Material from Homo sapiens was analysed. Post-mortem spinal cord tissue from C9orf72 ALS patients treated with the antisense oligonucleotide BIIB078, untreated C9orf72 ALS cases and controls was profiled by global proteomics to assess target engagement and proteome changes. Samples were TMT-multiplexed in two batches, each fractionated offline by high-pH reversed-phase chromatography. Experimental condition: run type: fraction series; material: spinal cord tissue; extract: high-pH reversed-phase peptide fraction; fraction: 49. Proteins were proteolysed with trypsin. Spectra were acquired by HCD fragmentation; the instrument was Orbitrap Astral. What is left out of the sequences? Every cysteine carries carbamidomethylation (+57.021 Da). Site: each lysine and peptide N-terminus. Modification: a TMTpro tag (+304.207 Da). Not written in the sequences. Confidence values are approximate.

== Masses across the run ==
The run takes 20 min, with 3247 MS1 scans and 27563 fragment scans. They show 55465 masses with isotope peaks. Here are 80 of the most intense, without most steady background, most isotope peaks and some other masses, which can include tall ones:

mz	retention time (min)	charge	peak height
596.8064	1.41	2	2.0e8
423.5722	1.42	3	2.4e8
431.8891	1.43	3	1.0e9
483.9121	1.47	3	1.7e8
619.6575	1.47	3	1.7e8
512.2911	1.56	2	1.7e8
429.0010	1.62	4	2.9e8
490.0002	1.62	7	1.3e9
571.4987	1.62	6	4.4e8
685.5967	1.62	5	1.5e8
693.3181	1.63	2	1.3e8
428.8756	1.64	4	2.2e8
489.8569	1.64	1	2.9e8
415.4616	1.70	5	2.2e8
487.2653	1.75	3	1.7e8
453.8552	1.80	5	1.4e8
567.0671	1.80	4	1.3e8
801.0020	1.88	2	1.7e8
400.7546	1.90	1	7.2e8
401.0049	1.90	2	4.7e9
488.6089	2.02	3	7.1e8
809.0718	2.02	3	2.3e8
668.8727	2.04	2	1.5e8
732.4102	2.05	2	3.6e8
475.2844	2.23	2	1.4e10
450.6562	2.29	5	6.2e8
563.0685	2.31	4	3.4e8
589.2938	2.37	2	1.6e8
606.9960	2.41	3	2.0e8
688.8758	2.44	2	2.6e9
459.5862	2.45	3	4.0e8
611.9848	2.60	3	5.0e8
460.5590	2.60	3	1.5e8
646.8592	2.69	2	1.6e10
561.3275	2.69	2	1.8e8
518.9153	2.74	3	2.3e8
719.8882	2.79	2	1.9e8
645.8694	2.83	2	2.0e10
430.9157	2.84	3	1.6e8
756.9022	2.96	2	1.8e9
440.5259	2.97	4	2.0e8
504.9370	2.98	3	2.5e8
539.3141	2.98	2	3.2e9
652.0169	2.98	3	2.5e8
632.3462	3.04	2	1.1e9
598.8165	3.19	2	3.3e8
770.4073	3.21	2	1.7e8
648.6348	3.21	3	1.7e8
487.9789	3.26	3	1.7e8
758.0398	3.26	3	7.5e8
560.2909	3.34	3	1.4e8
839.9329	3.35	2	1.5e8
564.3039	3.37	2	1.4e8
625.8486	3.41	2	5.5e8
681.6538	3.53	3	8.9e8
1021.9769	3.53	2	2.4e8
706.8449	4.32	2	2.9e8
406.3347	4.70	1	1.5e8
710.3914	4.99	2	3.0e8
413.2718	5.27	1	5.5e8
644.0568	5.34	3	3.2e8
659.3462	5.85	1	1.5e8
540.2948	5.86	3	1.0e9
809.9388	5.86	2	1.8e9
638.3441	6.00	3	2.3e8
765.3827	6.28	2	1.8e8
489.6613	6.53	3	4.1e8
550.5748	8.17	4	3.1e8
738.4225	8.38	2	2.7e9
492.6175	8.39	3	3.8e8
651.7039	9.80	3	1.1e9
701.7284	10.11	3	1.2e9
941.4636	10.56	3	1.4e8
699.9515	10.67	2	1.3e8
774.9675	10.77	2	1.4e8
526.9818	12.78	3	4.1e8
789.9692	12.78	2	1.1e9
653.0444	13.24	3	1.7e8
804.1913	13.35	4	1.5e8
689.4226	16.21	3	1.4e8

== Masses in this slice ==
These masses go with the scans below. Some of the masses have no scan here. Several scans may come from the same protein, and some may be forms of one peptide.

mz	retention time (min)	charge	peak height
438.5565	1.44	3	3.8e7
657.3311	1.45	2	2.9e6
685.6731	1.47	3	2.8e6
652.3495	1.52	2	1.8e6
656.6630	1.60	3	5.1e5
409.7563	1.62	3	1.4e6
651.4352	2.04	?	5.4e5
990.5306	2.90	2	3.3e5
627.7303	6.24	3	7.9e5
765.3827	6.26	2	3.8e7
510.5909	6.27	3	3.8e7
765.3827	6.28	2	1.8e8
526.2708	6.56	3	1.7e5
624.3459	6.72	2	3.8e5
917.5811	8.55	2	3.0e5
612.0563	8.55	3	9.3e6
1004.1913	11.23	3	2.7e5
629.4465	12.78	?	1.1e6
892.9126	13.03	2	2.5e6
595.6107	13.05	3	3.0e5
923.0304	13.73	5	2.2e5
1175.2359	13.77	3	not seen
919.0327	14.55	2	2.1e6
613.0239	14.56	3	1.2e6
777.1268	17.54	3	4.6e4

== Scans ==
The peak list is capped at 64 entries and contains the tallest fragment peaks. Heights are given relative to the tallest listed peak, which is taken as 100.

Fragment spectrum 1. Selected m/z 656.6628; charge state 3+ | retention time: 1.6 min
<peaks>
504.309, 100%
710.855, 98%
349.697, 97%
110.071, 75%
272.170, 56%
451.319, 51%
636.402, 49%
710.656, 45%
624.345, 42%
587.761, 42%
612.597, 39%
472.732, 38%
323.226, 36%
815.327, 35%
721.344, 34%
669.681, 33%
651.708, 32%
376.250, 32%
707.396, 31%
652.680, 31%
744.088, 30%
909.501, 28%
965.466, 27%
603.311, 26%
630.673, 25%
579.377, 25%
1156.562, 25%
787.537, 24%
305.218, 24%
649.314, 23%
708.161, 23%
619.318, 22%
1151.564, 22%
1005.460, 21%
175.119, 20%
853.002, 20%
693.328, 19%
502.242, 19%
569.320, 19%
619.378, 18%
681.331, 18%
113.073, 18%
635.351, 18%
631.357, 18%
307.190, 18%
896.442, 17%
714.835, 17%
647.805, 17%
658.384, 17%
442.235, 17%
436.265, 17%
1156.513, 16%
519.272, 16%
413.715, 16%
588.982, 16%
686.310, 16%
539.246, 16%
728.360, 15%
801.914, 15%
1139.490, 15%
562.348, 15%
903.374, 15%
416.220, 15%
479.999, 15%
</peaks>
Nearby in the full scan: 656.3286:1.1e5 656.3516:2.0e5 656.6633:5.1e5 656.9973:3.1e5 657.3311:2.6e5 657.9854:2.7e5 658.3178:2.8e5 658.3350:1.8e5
Fragment ions:
- 110.071: immonium H
- 349.697: b4(2+)
- 376.250: b1
- 451.319: y1
- 472.732: b6(2+)
- 504.309: b2
- 562.348: y2-NH3
- 579.377: y2
- 587.761: b8(2+)
- 619.378: y3-NH3
- 624.345: b3-NH3
- 636.402: y3
- 909.501: y6
Likeliest peptide: AQHGMDDDGTGQK
Conf.: very strong
Source protein: Gelsolin (GSN, P06396)

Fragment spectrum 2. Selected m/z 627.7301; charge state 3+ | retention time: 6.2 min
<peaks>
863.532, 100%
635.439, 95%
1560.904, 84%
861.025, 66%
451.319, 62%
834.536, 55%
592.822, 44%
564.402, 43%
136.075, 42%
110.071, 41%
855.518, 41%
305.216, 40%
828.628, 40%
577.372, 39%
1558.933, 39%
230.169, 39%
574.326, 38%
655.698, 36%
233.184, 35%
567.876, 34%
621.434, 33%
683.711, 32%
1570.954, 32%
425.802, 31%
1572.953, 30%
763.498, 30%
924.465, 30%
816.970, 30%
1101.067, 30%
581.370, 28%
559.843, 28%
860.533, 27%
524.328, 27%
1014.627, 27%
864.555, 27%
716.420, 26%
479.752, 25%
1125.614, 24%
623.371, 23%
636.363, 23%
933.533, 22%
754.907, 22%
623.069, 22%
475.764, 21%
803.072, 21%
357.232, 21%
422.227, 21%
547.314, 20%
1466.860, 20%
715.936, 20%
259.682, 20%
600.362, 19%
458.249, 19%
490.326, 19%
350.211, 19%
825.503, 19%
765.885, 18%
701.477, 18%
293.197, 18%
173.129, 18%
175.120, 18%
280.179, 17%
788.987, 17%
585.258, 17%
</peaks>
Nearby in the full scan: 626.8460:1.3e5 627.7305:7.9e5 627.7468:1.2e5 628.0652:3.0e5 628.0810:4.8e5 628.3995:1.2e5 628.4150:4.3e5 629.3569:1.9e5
Fragment ions:
- 136.075: immonium Y
- 305.216: whole tag
- 451.319: y1
- 524.328: b3(2+)
- 559.843: b4(2+)
- 564.402: y2
- 635.439: y3
- 715.936: b7(2+)
- 763.498: y4
- 834.536: y5
Likeliest peptide: KYFAQALK
Conf.: very strong
Source protein: ER membrane protein complex subunit 2 (EMC2, Q15006)

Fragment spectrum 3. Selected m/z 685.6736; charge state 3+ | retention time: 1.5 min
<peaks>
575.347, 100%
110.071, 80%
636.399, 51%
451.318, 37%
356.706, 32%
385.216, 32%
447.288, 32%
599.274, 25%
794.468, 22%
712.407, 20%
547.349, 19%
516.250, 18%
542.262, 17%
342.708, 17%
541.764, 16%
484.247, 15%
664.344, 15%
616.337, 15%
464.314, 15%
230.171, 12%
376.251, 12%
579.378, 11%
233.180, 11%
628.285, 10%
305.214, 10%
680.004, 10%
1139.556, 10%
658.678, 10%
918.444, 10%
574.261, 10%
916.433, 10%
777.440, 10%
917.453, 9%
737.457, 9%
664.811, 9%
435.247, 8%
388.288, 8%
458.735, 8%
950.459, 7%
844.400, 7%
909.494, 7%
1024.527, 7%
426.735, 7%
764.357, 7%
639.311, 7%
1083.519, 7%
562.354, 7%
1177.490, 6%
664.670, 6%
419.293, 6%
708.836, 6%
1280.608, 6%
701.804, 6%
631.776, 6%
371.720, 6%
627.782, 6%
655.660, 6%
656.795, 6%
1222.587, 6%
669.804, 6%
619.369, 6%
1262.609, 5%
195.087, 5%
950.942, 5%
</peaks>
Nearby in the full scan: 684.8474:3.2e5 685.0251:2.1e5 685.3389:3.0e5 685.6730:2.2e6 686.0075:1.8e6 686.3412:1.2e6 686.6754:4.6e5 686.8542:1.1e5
Compared with scan 1, this peptide measures about 87.03 Da heavier. The peaks in common include scan 1's b1, y1, y2, y3 and y6. Shifted by that mass, divided by the ion's charge: that scan's b6(2+) to 516.250 (b7(2+) here).
Fragment ions:
- 110.071: immonium H
- 195.087: int HG
- 305.214: whole tag
- 356.706: b4(2+)
- 376.251: b1
- 385.216: b5(2+)
- 419.293: a2
- 447.288: b2
- 451.318: y1
- 458.735: b6(2+)
- 516.250: b7(2+)
- 547.349: a3
- 562.354: y2-NH3
- 575.347: b3
- 579.378: y2
- 619.369: y3-NH3
- 636.399: y3
- 664.344: precursor-CH4SO(3+)
- 712.407: b4
- 777.440: y5-NH3
- 794.468: y5
- 909.494: y6
- 1024.527: y7
- 1139.556: y8
- 1222.587: y9-CH4SO
Likeliest peptide: AAQHGM[Oxidation]DDDGTGQK
Conf.: very strong
Source protein: Gelsolin (GSN, P06396)

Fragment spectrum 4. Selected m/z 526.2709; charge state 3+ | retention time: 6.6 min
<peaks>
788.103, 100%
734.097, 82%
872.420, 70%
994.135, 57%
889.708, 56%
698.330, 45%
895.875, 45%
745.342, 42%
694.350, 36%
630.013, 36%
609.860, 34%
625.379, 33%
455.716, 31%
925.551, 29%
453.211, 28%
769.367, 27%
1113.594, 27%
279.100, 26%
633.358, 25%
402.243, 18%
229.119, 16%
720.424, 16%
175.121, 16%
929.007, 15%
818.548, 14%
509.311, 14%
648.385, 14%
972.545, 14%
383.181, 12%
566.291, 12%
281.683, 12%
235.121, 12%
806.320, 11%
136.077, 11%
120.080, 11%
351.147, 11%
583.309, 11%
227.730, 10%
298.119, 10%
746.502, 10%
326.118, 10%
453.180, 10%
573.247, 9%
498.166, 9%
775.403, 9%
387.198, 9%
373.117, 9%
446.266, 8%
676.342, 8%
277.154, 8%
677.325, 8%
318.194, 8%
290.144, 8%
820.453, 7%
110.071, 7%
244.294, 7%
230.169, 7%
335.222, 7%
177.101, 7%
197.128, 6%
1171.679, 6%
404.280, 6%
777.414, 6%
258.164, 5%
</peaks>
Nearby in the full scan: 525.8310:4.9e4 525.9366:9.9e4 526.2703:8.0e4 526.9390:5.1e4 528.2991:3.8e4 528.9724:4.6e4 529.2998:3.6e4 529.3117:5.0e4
Fragment ions:
- 136.077: immonium Y
- 175.121: y1
- 290.144: y2
- 453.211: y3
- 566.291: y4
- 583.309: b2
- 676.342: y5-H2O
- 677.325: y5-NH3
- 694.350: y5
- 698.330: b3
- 769.367: b4
Likeliest peptide: YDDAIQLYDR picked at isotope +1
Conf.: very strong
Source protein: ER membrane protein complex subunit 2 (EMC2, Q15006)

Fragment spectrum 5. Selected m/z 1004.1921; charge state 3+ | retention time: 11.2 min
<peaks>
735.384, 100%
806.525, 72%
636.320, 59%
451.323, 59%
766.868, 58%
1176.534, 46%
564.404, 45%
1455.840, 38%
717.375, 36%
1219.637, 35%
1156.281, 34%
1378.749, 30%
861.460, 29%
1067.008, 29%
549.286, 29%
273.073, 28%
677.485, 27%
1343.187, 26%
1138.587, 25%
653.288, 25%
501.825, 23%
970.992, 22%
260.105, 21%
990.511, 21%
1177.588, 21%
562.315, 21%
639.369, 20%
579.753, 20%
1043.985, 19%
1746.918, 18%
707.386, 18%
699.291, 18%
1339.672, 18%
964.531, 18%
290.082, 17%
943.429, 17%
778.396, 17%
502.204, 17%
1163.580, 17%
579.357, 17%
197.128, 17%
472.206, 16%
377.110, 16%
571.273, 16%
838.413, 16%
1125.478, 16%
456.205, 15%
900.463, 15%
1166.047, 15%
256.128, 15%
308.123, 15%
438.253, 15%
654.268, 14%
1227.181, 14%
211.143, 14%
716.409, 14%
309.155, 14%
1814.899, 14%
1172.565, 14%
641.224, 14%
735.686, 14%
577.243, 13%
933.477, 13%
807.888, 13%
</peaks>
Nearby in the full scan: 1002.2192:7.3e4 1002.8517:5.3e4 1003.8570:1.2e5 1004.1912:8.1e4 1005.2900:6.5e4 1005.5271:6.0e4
Fragment ions:
- 256.128: int PTG
- 377.110: int CES
- 451.323: y1
- 456.205: int PTGAE
- 472.206: int EENV
- 501.825: y6(2+)
- 549.286: b2
- 564.404: y2
- 636.320: b3
- 677.485: y3
- 707.386: a4
- 717.375: b4-H2O
- 735.384: b4
- 806.525: y4
- 933.477: b6
- 990.511: b7
- 1172.565: b9-H2O
- 1378.749: y9
Likeliest peptide: EDSVPTGAEENVVCESPVEIIK picked at isotope +1
Conf.: very strong
Source protein: Breast carcinoma-amplified sequence 1 (BCAS1, O75363)

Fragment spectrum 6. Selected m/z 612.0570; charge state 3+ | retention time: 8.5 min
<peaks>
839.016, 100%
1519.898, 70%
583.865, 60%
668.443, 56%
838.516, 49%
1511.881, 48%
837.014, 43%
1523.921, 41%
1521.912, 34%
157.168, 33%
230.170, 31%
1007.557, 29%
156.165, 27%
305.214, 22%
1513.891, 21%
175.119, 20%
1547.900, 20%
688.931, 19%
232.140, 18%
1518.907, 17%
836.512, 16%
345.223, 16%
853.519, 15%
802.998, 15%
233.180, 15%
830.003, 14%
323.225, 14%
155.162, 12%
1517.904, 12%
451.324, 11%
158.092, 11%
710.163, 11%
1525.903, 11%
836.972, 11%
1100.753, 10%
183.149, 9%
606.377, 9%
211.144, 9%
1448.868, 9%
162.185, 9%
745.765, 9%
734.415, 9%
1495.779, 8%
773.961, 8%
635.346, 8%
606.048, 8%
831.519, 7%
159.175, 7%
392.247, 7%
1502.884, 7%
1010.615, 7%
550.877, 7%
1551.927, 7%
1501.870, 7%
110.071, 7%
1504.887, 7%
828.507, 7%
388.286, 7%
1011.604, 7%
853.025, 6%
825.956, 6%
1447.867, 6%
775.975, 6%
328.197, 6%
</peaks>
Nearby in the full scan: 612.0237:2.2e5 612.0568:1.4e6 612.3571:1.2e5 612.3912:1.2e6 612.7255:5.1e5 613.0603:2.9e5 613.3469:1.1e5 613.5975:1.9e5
Fragment ions:
- 158.092: y1-NH3
- 175.119: y1
- 232.140: y2
- 305.214: whole tag
- 328.197: y3-NH3
- 345.223: y3
- 392.247: b1
- 550.877: y7(2+)
- 583.865: b5(2+)
- 606.048: precursor-H2O(3+)
- 606.377: precursor-NH3(3+)
- 635.346: b3
- 668.443: y6
- 688.931: b7(2+)
- 734.415: b4
- 1100.753: y7
Likeliest peptide: SGWVKPIIIGR
Conf.: very strong
Source protein: Isocitrate dehydrogenase [NADP] cytoplasmic (IDH1, O75874)

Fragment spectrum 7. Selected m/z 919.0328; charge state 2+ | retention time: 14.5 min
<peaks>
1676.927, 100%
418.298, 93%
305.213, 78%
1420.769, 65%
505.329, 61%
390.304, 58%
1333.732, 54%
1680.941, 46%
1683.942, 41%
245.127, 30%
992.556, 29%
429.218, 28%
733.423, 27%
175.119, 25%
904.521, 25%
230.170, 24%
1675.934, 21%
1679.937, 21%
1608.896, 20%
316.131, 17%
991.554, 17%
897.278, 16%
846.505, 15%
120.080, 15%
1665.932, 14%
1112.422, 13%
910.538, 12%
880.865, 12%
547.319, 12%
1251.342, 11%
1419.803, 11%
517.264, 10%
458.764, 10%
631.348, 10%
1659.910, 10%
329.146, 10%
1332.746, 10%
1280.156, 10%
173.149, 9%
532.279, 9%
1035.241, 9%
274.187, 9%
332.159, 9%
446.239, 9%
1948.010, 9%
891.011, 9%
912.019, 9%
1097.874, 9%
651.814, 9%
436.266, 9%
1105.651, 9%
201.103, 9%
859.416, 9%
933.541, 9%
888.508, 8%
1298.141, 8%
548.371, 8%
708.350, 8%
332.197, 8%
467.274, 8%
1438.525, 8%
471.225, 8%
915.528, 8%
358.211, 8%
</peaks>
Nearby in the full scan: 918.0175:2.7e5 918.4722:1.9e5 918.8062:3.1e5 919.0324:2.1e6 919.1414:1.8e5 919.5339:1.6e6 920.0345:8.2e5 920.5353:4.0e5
Fragment ions:
- 120.080: immonium F
- 175.119: y1
- 274.187: y2
- 305.213: whole tag
- 316.131: int SPM
- 332.159: int SPF
- 358.211: int PFI
- 390.304: a1
- 418.298: b1
- 429.218: int SPML
- 505.329: b2
- 532.279: int PFISS
- 547.319: y5
- 631.348: int PFISSV
- 733.423: b4
- 846.505: b5
- 904.521: y8
- 915.528: b6-H2O
- 933.541: b6
- 991.554: y9
- 1332.746: y12
Likeliest peptide: ISPMLSPFISSVVR
Conf.: very strong
Source protein: BRISC and BRCA1-A complex member 2 (BABAM2, Q9NXR7)

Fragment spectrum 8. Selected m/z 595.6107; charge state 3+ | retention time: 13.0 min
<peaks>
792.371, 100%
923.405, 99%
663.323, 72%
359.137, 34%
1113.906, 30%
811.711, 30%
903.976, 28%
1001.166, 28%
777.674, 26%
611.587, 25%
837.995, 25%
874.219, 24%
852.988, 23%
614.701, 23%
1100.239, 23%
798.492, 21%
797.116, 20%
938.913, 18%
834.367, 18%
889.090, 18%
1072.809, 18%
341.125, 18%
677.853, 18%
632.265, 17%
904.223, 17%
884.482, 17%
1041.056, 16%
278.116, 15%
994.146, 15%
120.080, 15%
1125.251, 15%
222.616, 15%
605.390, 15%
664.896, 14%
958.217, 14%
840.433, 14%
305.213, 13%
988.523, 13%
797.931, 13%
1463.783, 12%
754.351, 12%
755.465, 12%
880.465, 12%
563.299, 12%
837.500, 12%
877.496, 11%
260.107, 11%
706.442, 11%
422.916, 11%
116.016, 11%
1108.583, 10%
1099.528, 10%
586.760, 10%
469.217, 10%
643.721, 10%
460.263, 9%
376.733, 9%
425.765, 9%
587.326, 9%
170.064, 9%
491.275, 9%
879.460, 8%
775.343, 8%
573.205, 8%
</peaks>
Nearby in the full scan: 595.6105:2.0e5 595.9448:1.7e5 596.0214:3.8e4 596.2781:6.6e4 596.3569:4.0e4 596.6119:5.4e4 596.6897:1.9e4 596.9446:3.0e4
Fragment ions:
- 260.107: y2-H2O
- 278.116: y2
- 305.213: whole tag
- 341.125: int PTC-H2O
- 359.137: int PTC
- 663.323: b3
- 775.343: b4-NH3
- 792.371: b4
- 923.405: b5
Likeliest peptide: ENDEMPTCLLCV
Conf.: moderate
Source protein: Mimecan (OGN, P20774), if the peptide is right

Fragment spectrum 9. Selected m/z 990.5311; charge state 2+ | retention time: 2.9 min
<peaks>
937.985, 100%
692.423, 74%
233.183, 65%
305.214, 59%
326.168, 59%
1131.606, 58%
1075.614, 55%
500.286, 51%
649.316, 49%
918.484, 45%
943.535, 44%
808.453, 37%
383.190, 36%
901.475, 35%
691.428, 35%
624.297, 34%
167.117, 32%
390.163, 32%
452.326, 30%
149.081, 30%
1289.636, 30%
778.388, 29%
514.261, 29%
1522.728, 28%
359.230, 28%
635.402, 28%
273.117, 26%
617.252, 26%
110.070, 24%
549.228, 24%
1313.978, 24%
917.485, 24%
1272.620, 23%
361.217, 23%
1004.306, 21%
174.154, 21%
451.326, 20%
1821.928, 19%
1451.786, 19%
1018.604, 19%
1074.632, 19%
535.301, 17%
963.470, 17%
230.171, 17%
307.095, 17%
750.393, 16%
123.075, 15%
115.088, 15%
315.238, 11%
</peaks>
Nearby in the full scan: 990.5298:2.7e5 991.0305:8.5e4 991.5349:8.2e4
Fragment ions:
- 305.214: whole tag
- 451.326: y1
- 500.286: y7-H2O(2+)
- 635.402: y3
- 692.423: y4
- 750.393: a5
- 778.388: b5
- 963.470: b7
Likeliest peptide: SGAEEQGPIDGPSK
Conf.: strong
Source protein: Trans-Golgi network integral membrane protein 2 (TGOLN2, O43493)

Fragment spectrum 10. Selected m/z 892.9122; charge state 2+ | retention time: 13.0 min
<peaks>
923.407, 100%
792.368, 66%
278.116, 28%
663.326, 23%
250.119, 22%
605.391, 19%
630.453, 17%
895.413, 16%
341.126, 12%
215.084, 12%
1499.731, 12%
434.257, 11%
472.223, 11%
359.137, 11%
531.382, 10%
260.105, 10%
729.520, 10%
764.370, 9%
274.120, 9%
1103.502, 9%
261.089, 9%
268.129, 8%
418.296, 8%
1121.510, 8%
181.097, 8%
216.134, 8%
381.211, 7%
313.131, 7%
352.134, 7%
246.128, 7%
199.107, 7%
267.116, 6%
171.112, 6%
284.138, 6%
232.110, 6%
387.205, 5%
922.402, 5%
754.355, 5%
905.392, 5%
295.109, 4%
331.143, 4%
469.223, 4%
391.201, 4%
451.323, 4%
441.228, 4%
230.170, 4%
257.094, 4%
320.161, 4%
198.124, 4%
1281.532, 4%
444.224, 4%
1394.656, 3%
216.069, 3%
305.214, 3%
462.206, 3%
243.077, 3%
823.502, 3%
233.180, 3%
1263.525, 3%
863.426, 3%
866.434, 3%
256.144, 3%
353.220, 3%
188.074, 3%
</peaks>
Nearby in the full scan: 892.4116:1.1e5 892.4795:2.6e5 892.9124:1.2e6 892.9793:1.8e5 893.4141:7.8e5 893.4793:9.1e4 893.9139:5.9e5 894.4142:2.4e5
Fragment ions:
- 171.112: int PT-CO
- 181.097: int PT-H2O
- 199.107: int PT
- 243.077: int EM-H2O
- 246.128: int CL-CO
- 260.105: y2-H2O
- 261.089: int EM
- 274.120: int CL
- 278.116: y2
- 305.214: whole tag
- 341.126: int PTC-H2O
- 359.137: int PTC
- 387.205: int CLL
- 391.201: y3
- 434.257: b1
- 472.223: int PTCL
- 663.326: b3
- 764.370: a4
- 792.368: b4
- 895.413: a5
- 905.392: b5-H2O
- 923.407: b5
- 1103.502: b7-H2O
- 1121.510: b7
- 1263.525: b8-H2O
- 1281.532: b8
Likeliest peptide: ENDEMPTCLLCV
Conf.: very strong
Source protein: Mimecan (OGN, P20774)

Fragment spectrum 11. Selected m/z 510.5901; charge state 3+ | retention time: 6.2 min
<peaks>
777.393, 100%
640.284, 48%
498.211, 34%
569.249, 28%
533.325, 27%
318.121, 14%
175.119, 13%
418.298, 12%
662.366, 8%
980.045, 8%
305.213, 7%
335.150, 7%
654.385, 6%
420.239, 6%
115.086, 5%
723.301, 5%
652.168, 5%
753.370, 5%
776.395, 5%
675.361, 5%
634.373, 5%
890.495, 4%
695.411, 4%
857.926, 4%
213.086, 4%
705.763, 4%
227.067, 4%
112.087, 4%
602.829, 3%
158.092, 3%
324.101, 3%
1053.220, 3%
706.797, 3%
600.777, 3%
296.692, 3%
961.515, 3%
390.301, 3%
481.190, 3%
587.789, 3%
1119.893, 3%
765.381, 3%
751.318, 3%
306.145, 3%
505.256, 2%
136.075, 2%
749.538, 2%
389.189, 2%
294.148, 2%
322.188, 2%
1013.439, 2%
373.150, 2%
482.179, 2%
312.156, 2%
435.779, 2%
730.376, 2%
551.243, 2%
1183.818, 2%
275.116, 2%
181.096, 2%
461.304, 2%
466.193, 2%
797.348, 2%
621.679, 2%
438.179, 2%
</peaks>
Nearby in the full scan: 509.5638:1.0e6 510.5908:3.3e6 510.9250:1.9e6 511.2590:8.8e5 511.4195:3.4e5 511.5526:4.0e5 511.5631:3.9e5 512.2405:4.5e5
Fragment ions:
- 112.087: immonium R-NH3
- 136.075: immonium Y
- 158.092: y1-NH3
- 175.119: y1
- 305.213: whole tag
- 306.145: int AAY
- 318.121: y2-NH3
- 324.101: int YC
- 335.150: y2
- 390.301: a1
- 418.298: b1
- 481.190: y3-NH3
- 498.211: y3
- 533.325: b2
- 569.249: y4
- 634.373: a3
- 640.284: y5
- 662.366: b3
- 753.370: y6
- 765.381: precursor(2+)
- 777.393: b4
- 961.515: b6
Likeliest peptide: LDEDLAAYCR
Conf.: very strong
Source protein: 2',3'-cyclic-nucleotide 3'-phosphodiesterase (CNP, P09543)

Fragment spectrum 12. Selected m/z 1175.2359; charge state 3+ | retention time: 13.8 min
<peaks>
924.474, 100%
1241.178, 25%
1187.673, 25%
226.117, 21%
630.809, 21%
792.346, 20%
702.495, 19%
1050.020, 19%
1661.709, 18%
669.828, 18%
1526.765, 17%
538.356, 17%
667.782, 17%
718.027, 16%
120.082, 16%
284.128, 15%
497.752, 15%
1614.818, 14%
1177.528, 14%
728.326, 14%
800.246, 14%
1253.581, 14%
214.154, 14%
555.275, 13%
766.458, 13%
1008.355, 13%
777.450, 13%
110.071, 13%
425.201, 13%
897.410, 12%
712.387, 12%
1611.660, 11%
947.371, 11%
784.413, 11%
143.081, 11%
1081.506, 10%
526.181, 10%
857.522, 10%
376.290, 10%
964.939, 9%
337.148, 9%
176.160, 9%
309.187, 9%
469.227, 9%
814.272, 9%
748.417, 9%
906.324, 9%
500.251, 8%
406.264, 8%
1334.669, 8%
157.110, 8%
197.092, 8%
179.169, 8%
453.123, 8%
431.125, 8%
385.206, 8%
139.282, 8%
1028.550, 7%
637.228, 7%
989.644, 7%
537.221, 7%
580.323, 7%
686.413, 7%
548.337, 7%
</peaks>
Fragment ions: -
Likeliest peptide: unidentified

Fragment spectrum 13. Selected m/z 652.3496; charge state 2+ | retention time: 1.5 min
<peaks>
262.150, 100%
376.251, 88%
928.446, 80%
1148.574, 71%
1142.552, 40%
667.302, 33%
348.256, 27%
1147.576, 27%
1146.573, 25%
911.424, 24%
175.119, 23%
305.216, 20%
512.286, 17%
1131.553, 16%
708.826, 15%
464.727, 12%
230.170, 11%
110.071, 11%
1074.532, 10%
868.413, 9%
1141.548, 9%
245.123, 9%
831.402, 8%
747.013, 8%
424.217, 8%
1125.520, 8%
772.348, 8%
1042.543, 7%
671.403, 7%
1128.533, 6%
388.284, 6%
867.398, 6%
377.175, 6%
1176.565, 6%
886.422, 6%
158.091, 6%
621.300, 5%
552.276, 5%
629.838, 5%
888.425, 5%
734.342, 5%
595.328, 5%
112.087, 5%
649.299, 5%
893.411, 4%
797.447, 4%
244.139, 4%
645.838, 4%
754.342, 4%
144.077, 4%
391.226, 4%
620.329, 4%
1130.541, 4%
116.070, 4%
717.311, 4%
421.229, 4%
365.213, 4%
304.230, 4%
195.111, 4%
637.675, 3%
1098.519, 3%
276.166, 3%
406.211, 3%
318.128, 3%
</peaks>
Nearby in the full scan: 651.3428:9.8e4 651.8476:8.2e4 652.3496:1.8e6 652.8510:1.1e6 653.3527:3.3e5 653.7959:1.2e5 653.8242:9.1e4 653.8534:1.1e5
Fragment ions:
- 112.087: immonium R-NH3
- 158.091: y1-NH3
- 175.119: y1
- 195.111: int PP
- 244.139: y2-H2O
- 245.123: y2-NH3
- 262.150: y2
- 305.216: whole tag
- 348.256: a1
- 376.251: b1
- 377.175: y3
- 424.217: int PPTQ
- 464.727: y8(2+)
- 552.276: int PPTQQ
- 667.302: int PPTQQD
- 671.403: b4
- 717.311: y6-NH3
- 734.342: y6
- 831.402: y7
- 911.424: y8-NH3
- 928.446: y8
- 1042.543: b7
Likeliest peptide: APPTQQDSR
Conf.: very strong
Source protein: Mimecan (OGN, P20774)

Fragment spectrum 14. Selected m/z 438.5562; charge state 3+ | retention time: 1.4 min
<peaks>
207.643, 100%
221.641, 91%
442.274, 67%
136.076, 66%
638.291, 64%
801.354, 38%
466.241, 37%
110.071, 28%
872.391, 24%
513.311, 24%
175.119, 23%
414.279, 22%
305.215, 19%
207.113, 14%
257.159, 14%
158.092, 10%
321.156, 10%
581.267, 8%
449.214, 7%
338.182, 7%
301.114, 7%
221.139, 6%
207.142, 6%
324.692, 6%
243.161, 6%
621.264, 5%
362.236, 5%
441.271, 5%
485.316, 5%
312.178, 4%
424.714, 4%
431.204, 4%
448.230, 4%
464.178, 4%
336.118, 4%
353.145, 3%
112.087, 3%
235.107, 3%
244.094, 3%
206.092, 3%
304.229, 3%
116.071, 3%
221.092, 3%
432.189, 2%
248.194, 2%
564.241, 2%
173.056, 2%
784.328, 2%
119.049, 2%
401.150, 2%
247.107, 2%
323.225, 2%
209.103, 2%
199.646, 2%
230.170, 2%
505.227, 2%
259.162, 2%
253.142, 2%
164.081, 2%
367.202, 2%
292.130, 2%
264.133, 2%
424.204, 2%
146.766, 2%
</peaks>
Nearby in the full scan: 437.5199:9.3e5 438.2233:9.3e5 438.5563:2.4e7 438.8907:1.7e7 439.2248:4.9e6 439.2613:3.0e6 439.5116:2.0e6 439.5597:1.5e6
Fragment ions:
- 110.071: immonium H
- 112.087: immonium R-NH3
- 136.076: immonium Y
- 158.092: y1-NH3
- 173.056: int GD
- 175.119: y1
- 207.113: int AY-CO
- 221.092: int YG
- 221.641: b1(2+)
- 235.107: int AY
- 244.094: int DQ
- 257.159: b2(2+)
- 264.133: int QY-CO
- 292.130: int QY
- 301.114: int GDQ
- 305.215: whole tag
- 321.156: y2-NH3
- 336.118: int YGD
- 338.182: y2
- 367.202: b4(2+)
- 414.279: a1
- 424.714: b5(2+)
- 442.274: b1
- 448.230: y3-H2O
- 449.214: y3-NH3
- 464.178: int YGDQ
- 466.241: y3
- 485.316: a2
- 513.311: b2
- 564.241: y4-NH3
- 581.267: y4
- 621.264: y5-NH3
- 638.291: y5
- 784.328: y6-NH3
- 801.354: y6
- 872.391: y7
Likeliest peptide: HAYGDQYR
Conf.: very strong
Source protein: Isocitrate dehydrogenase [NADP] cytoplasmic (IDH1, O75874)

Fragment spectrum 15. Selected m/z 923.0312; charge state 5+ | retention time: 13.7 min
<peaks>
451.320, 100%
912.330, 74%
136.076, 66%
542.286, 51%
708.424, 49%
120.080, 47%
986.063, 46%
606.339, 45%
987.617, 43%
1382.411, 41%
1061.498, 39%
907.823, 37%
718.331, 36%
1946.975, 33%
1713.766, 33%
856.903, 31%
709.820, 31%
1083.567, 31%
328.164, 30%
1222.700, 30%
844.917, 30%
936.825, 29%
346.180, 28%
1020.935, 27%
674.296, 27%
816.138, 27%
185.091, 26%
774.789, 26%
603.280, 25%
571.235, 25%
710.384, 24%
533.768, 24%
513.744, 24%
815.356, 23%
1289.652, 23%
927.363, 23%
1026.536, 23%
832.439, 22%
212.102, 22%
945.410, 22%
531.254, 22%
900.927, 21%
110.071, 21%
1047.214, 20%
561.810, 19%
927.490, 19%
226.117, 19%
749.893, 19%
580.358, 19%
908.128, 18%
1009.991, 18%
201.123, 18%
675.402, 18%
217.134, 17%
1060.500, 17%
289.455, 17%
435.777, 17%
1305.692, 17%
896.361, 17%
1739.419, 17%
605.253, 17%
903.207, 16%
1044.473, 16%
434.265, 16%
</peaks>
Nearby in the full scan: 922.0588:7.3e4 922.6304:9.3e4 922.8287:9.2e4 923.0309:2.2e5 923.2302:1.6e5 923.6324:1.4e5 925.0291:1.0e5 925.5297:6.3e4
Fragment ions:
- 120.080: immonium F
- 136.076: immonium Y
- 434.265: b1
- 451.320: y1
- 533.768: y6-NH3(2+)
- 542.286: y6(2+)
- 580.358: y2
- 603.280: int PFTAAD
- 606.339: b3
- 708.424: y3
- 832.439: b5
- 1044.473: b7-NH3
- 1061.498: b7
- 1083.567: y6
- 1713.766: b12
Likeliest peptide: EATPENDPNYFMNEPTFYTSDGVPFTAADPDYQEK picked at isotope +2
Conf.: strong
Source protein: Polyadenylate-binding protein-interacting protein 1 (PAIP1, Q9H074)

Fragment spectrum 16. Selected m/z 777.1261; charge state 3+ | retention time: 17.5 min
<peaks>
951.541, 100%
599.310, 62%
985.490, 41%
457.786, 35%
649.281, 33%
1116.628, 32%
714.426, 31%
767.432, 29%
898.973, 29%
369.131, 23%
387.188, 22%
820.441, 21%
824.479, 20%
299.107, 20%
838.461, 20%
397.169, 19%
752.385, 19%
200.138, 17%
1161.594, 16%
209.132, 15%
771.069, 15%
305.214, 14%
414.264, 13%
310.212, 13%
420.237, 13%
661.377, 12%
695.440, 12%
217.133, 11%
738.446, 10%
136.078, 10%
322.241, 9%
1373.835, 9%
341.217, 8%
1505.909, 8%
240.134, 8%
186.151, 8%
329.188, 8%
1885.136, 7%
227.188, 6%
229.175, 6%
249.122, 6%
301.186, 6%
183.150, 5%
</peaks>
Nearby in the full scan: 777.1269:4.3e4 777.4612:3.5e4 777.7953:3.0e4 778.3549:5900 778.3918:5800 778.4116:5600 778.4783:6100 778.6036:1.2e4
Fragment ions:
- 305.214: whole tag
- 341.217: int NIL
- 387.188: int SLDA
- 767.432: b4
- 820.441: b5-H2O
- 824.479: y4
- 838.461: b5
- 951.541: b6
- 1505.909: b11
Likeliest peptide: FSLDALITNILPFEK
Conf.: strong
Source protein: Alcohol dehydrogenase 1C (ADH1C, P00326)

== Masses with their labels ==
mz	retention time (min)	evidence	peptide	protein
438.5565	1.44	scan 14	HAYGDQYR	IDH1
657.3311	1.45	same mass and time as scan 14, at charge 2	HAYGDQYR	IDH1
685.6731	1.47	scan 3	AAQHGM[Oxidation]DDDGTGQK	GSN
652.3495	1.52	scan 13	APPTQQDSR	OGN
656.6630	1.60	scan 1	AQHGMDDDGTGQK	GSN
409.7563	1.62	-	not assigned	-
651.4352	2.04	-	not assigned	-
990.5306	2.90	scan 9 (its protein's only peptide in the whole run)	SGAEEQGPIDGPSK	TGOLN2 (rests on one peptide)
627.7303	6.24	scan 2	KYFAQALK	EMC2
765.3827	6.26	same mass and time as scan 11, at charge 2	LDEDLAAYCR	CNP
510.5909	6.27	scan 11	LDEDLAAYCR	CNP
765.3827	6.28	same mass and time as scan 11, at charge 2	LDEDLAAYCR	CNP
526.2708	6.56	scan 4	YDDAIQLYDR picked at isotope +1	EMC2
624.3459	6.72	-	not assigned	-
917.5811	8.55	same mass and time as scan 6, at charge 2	SGWVKPIIIGR	IDH1
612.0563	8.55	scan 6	SGWVKPIIIGR	IDH1
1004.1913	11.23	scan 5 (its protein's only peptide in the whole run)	EDSVPTGAEENVVCESPVEIIK picked at isotope +1	BCAS1 (rests on one peptide)
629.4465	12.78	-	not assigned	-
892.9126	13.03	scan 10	ENDEMPTCLLCV	OGN
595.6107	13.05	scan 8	ENDEMPTCLLCV (uncertain)	OGN, if the peptide is right
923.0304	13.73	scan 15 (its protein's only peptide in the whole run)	EATPENDPNYFMNEPTFYTSDGVPFTAADPDYQEK picked at isotope +2	PAIP1 (rests on one peptide)
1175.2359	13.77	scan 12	not assigned	-
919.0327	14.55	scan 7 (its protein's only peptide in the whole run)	ISPMLSPFISSVVR	BABAM2 (rests on one peptide)
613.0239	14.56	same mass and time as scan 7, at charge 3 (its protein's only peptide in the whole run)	ISPMLSPFISSVVR	BABAM2 (rests on one peptide)
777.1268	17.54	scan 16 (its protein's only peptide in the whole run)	FSLDALITNILPFEK	ADH1C (rests on one peptide)

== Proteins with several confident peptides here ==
- Scans 1 and 3: 2 peptides of Gelsolin (GSN, P06396). These scans cover residues 434-447 of its 782 residues.
- Scans 2 and 4: 2 peptides of ER membrane protein complex subunit 2 (EMC2, Q15006). These scans cover residues 103-112 and 213-220 of its 297 residues.
- Scans 6 and 14: 2 peptides of Isocitrate dehydrogenase [NADP] cytoplasmic (IDH1, O75874). These scans cover residues 122-140 of its 414 residues.
- Scans 10 and 13: 2 peptides of Mimecan (OGN, P20774). These scans cover residues 20-28 and 87-98 of its 298 residues. Scan 8 may belong here too.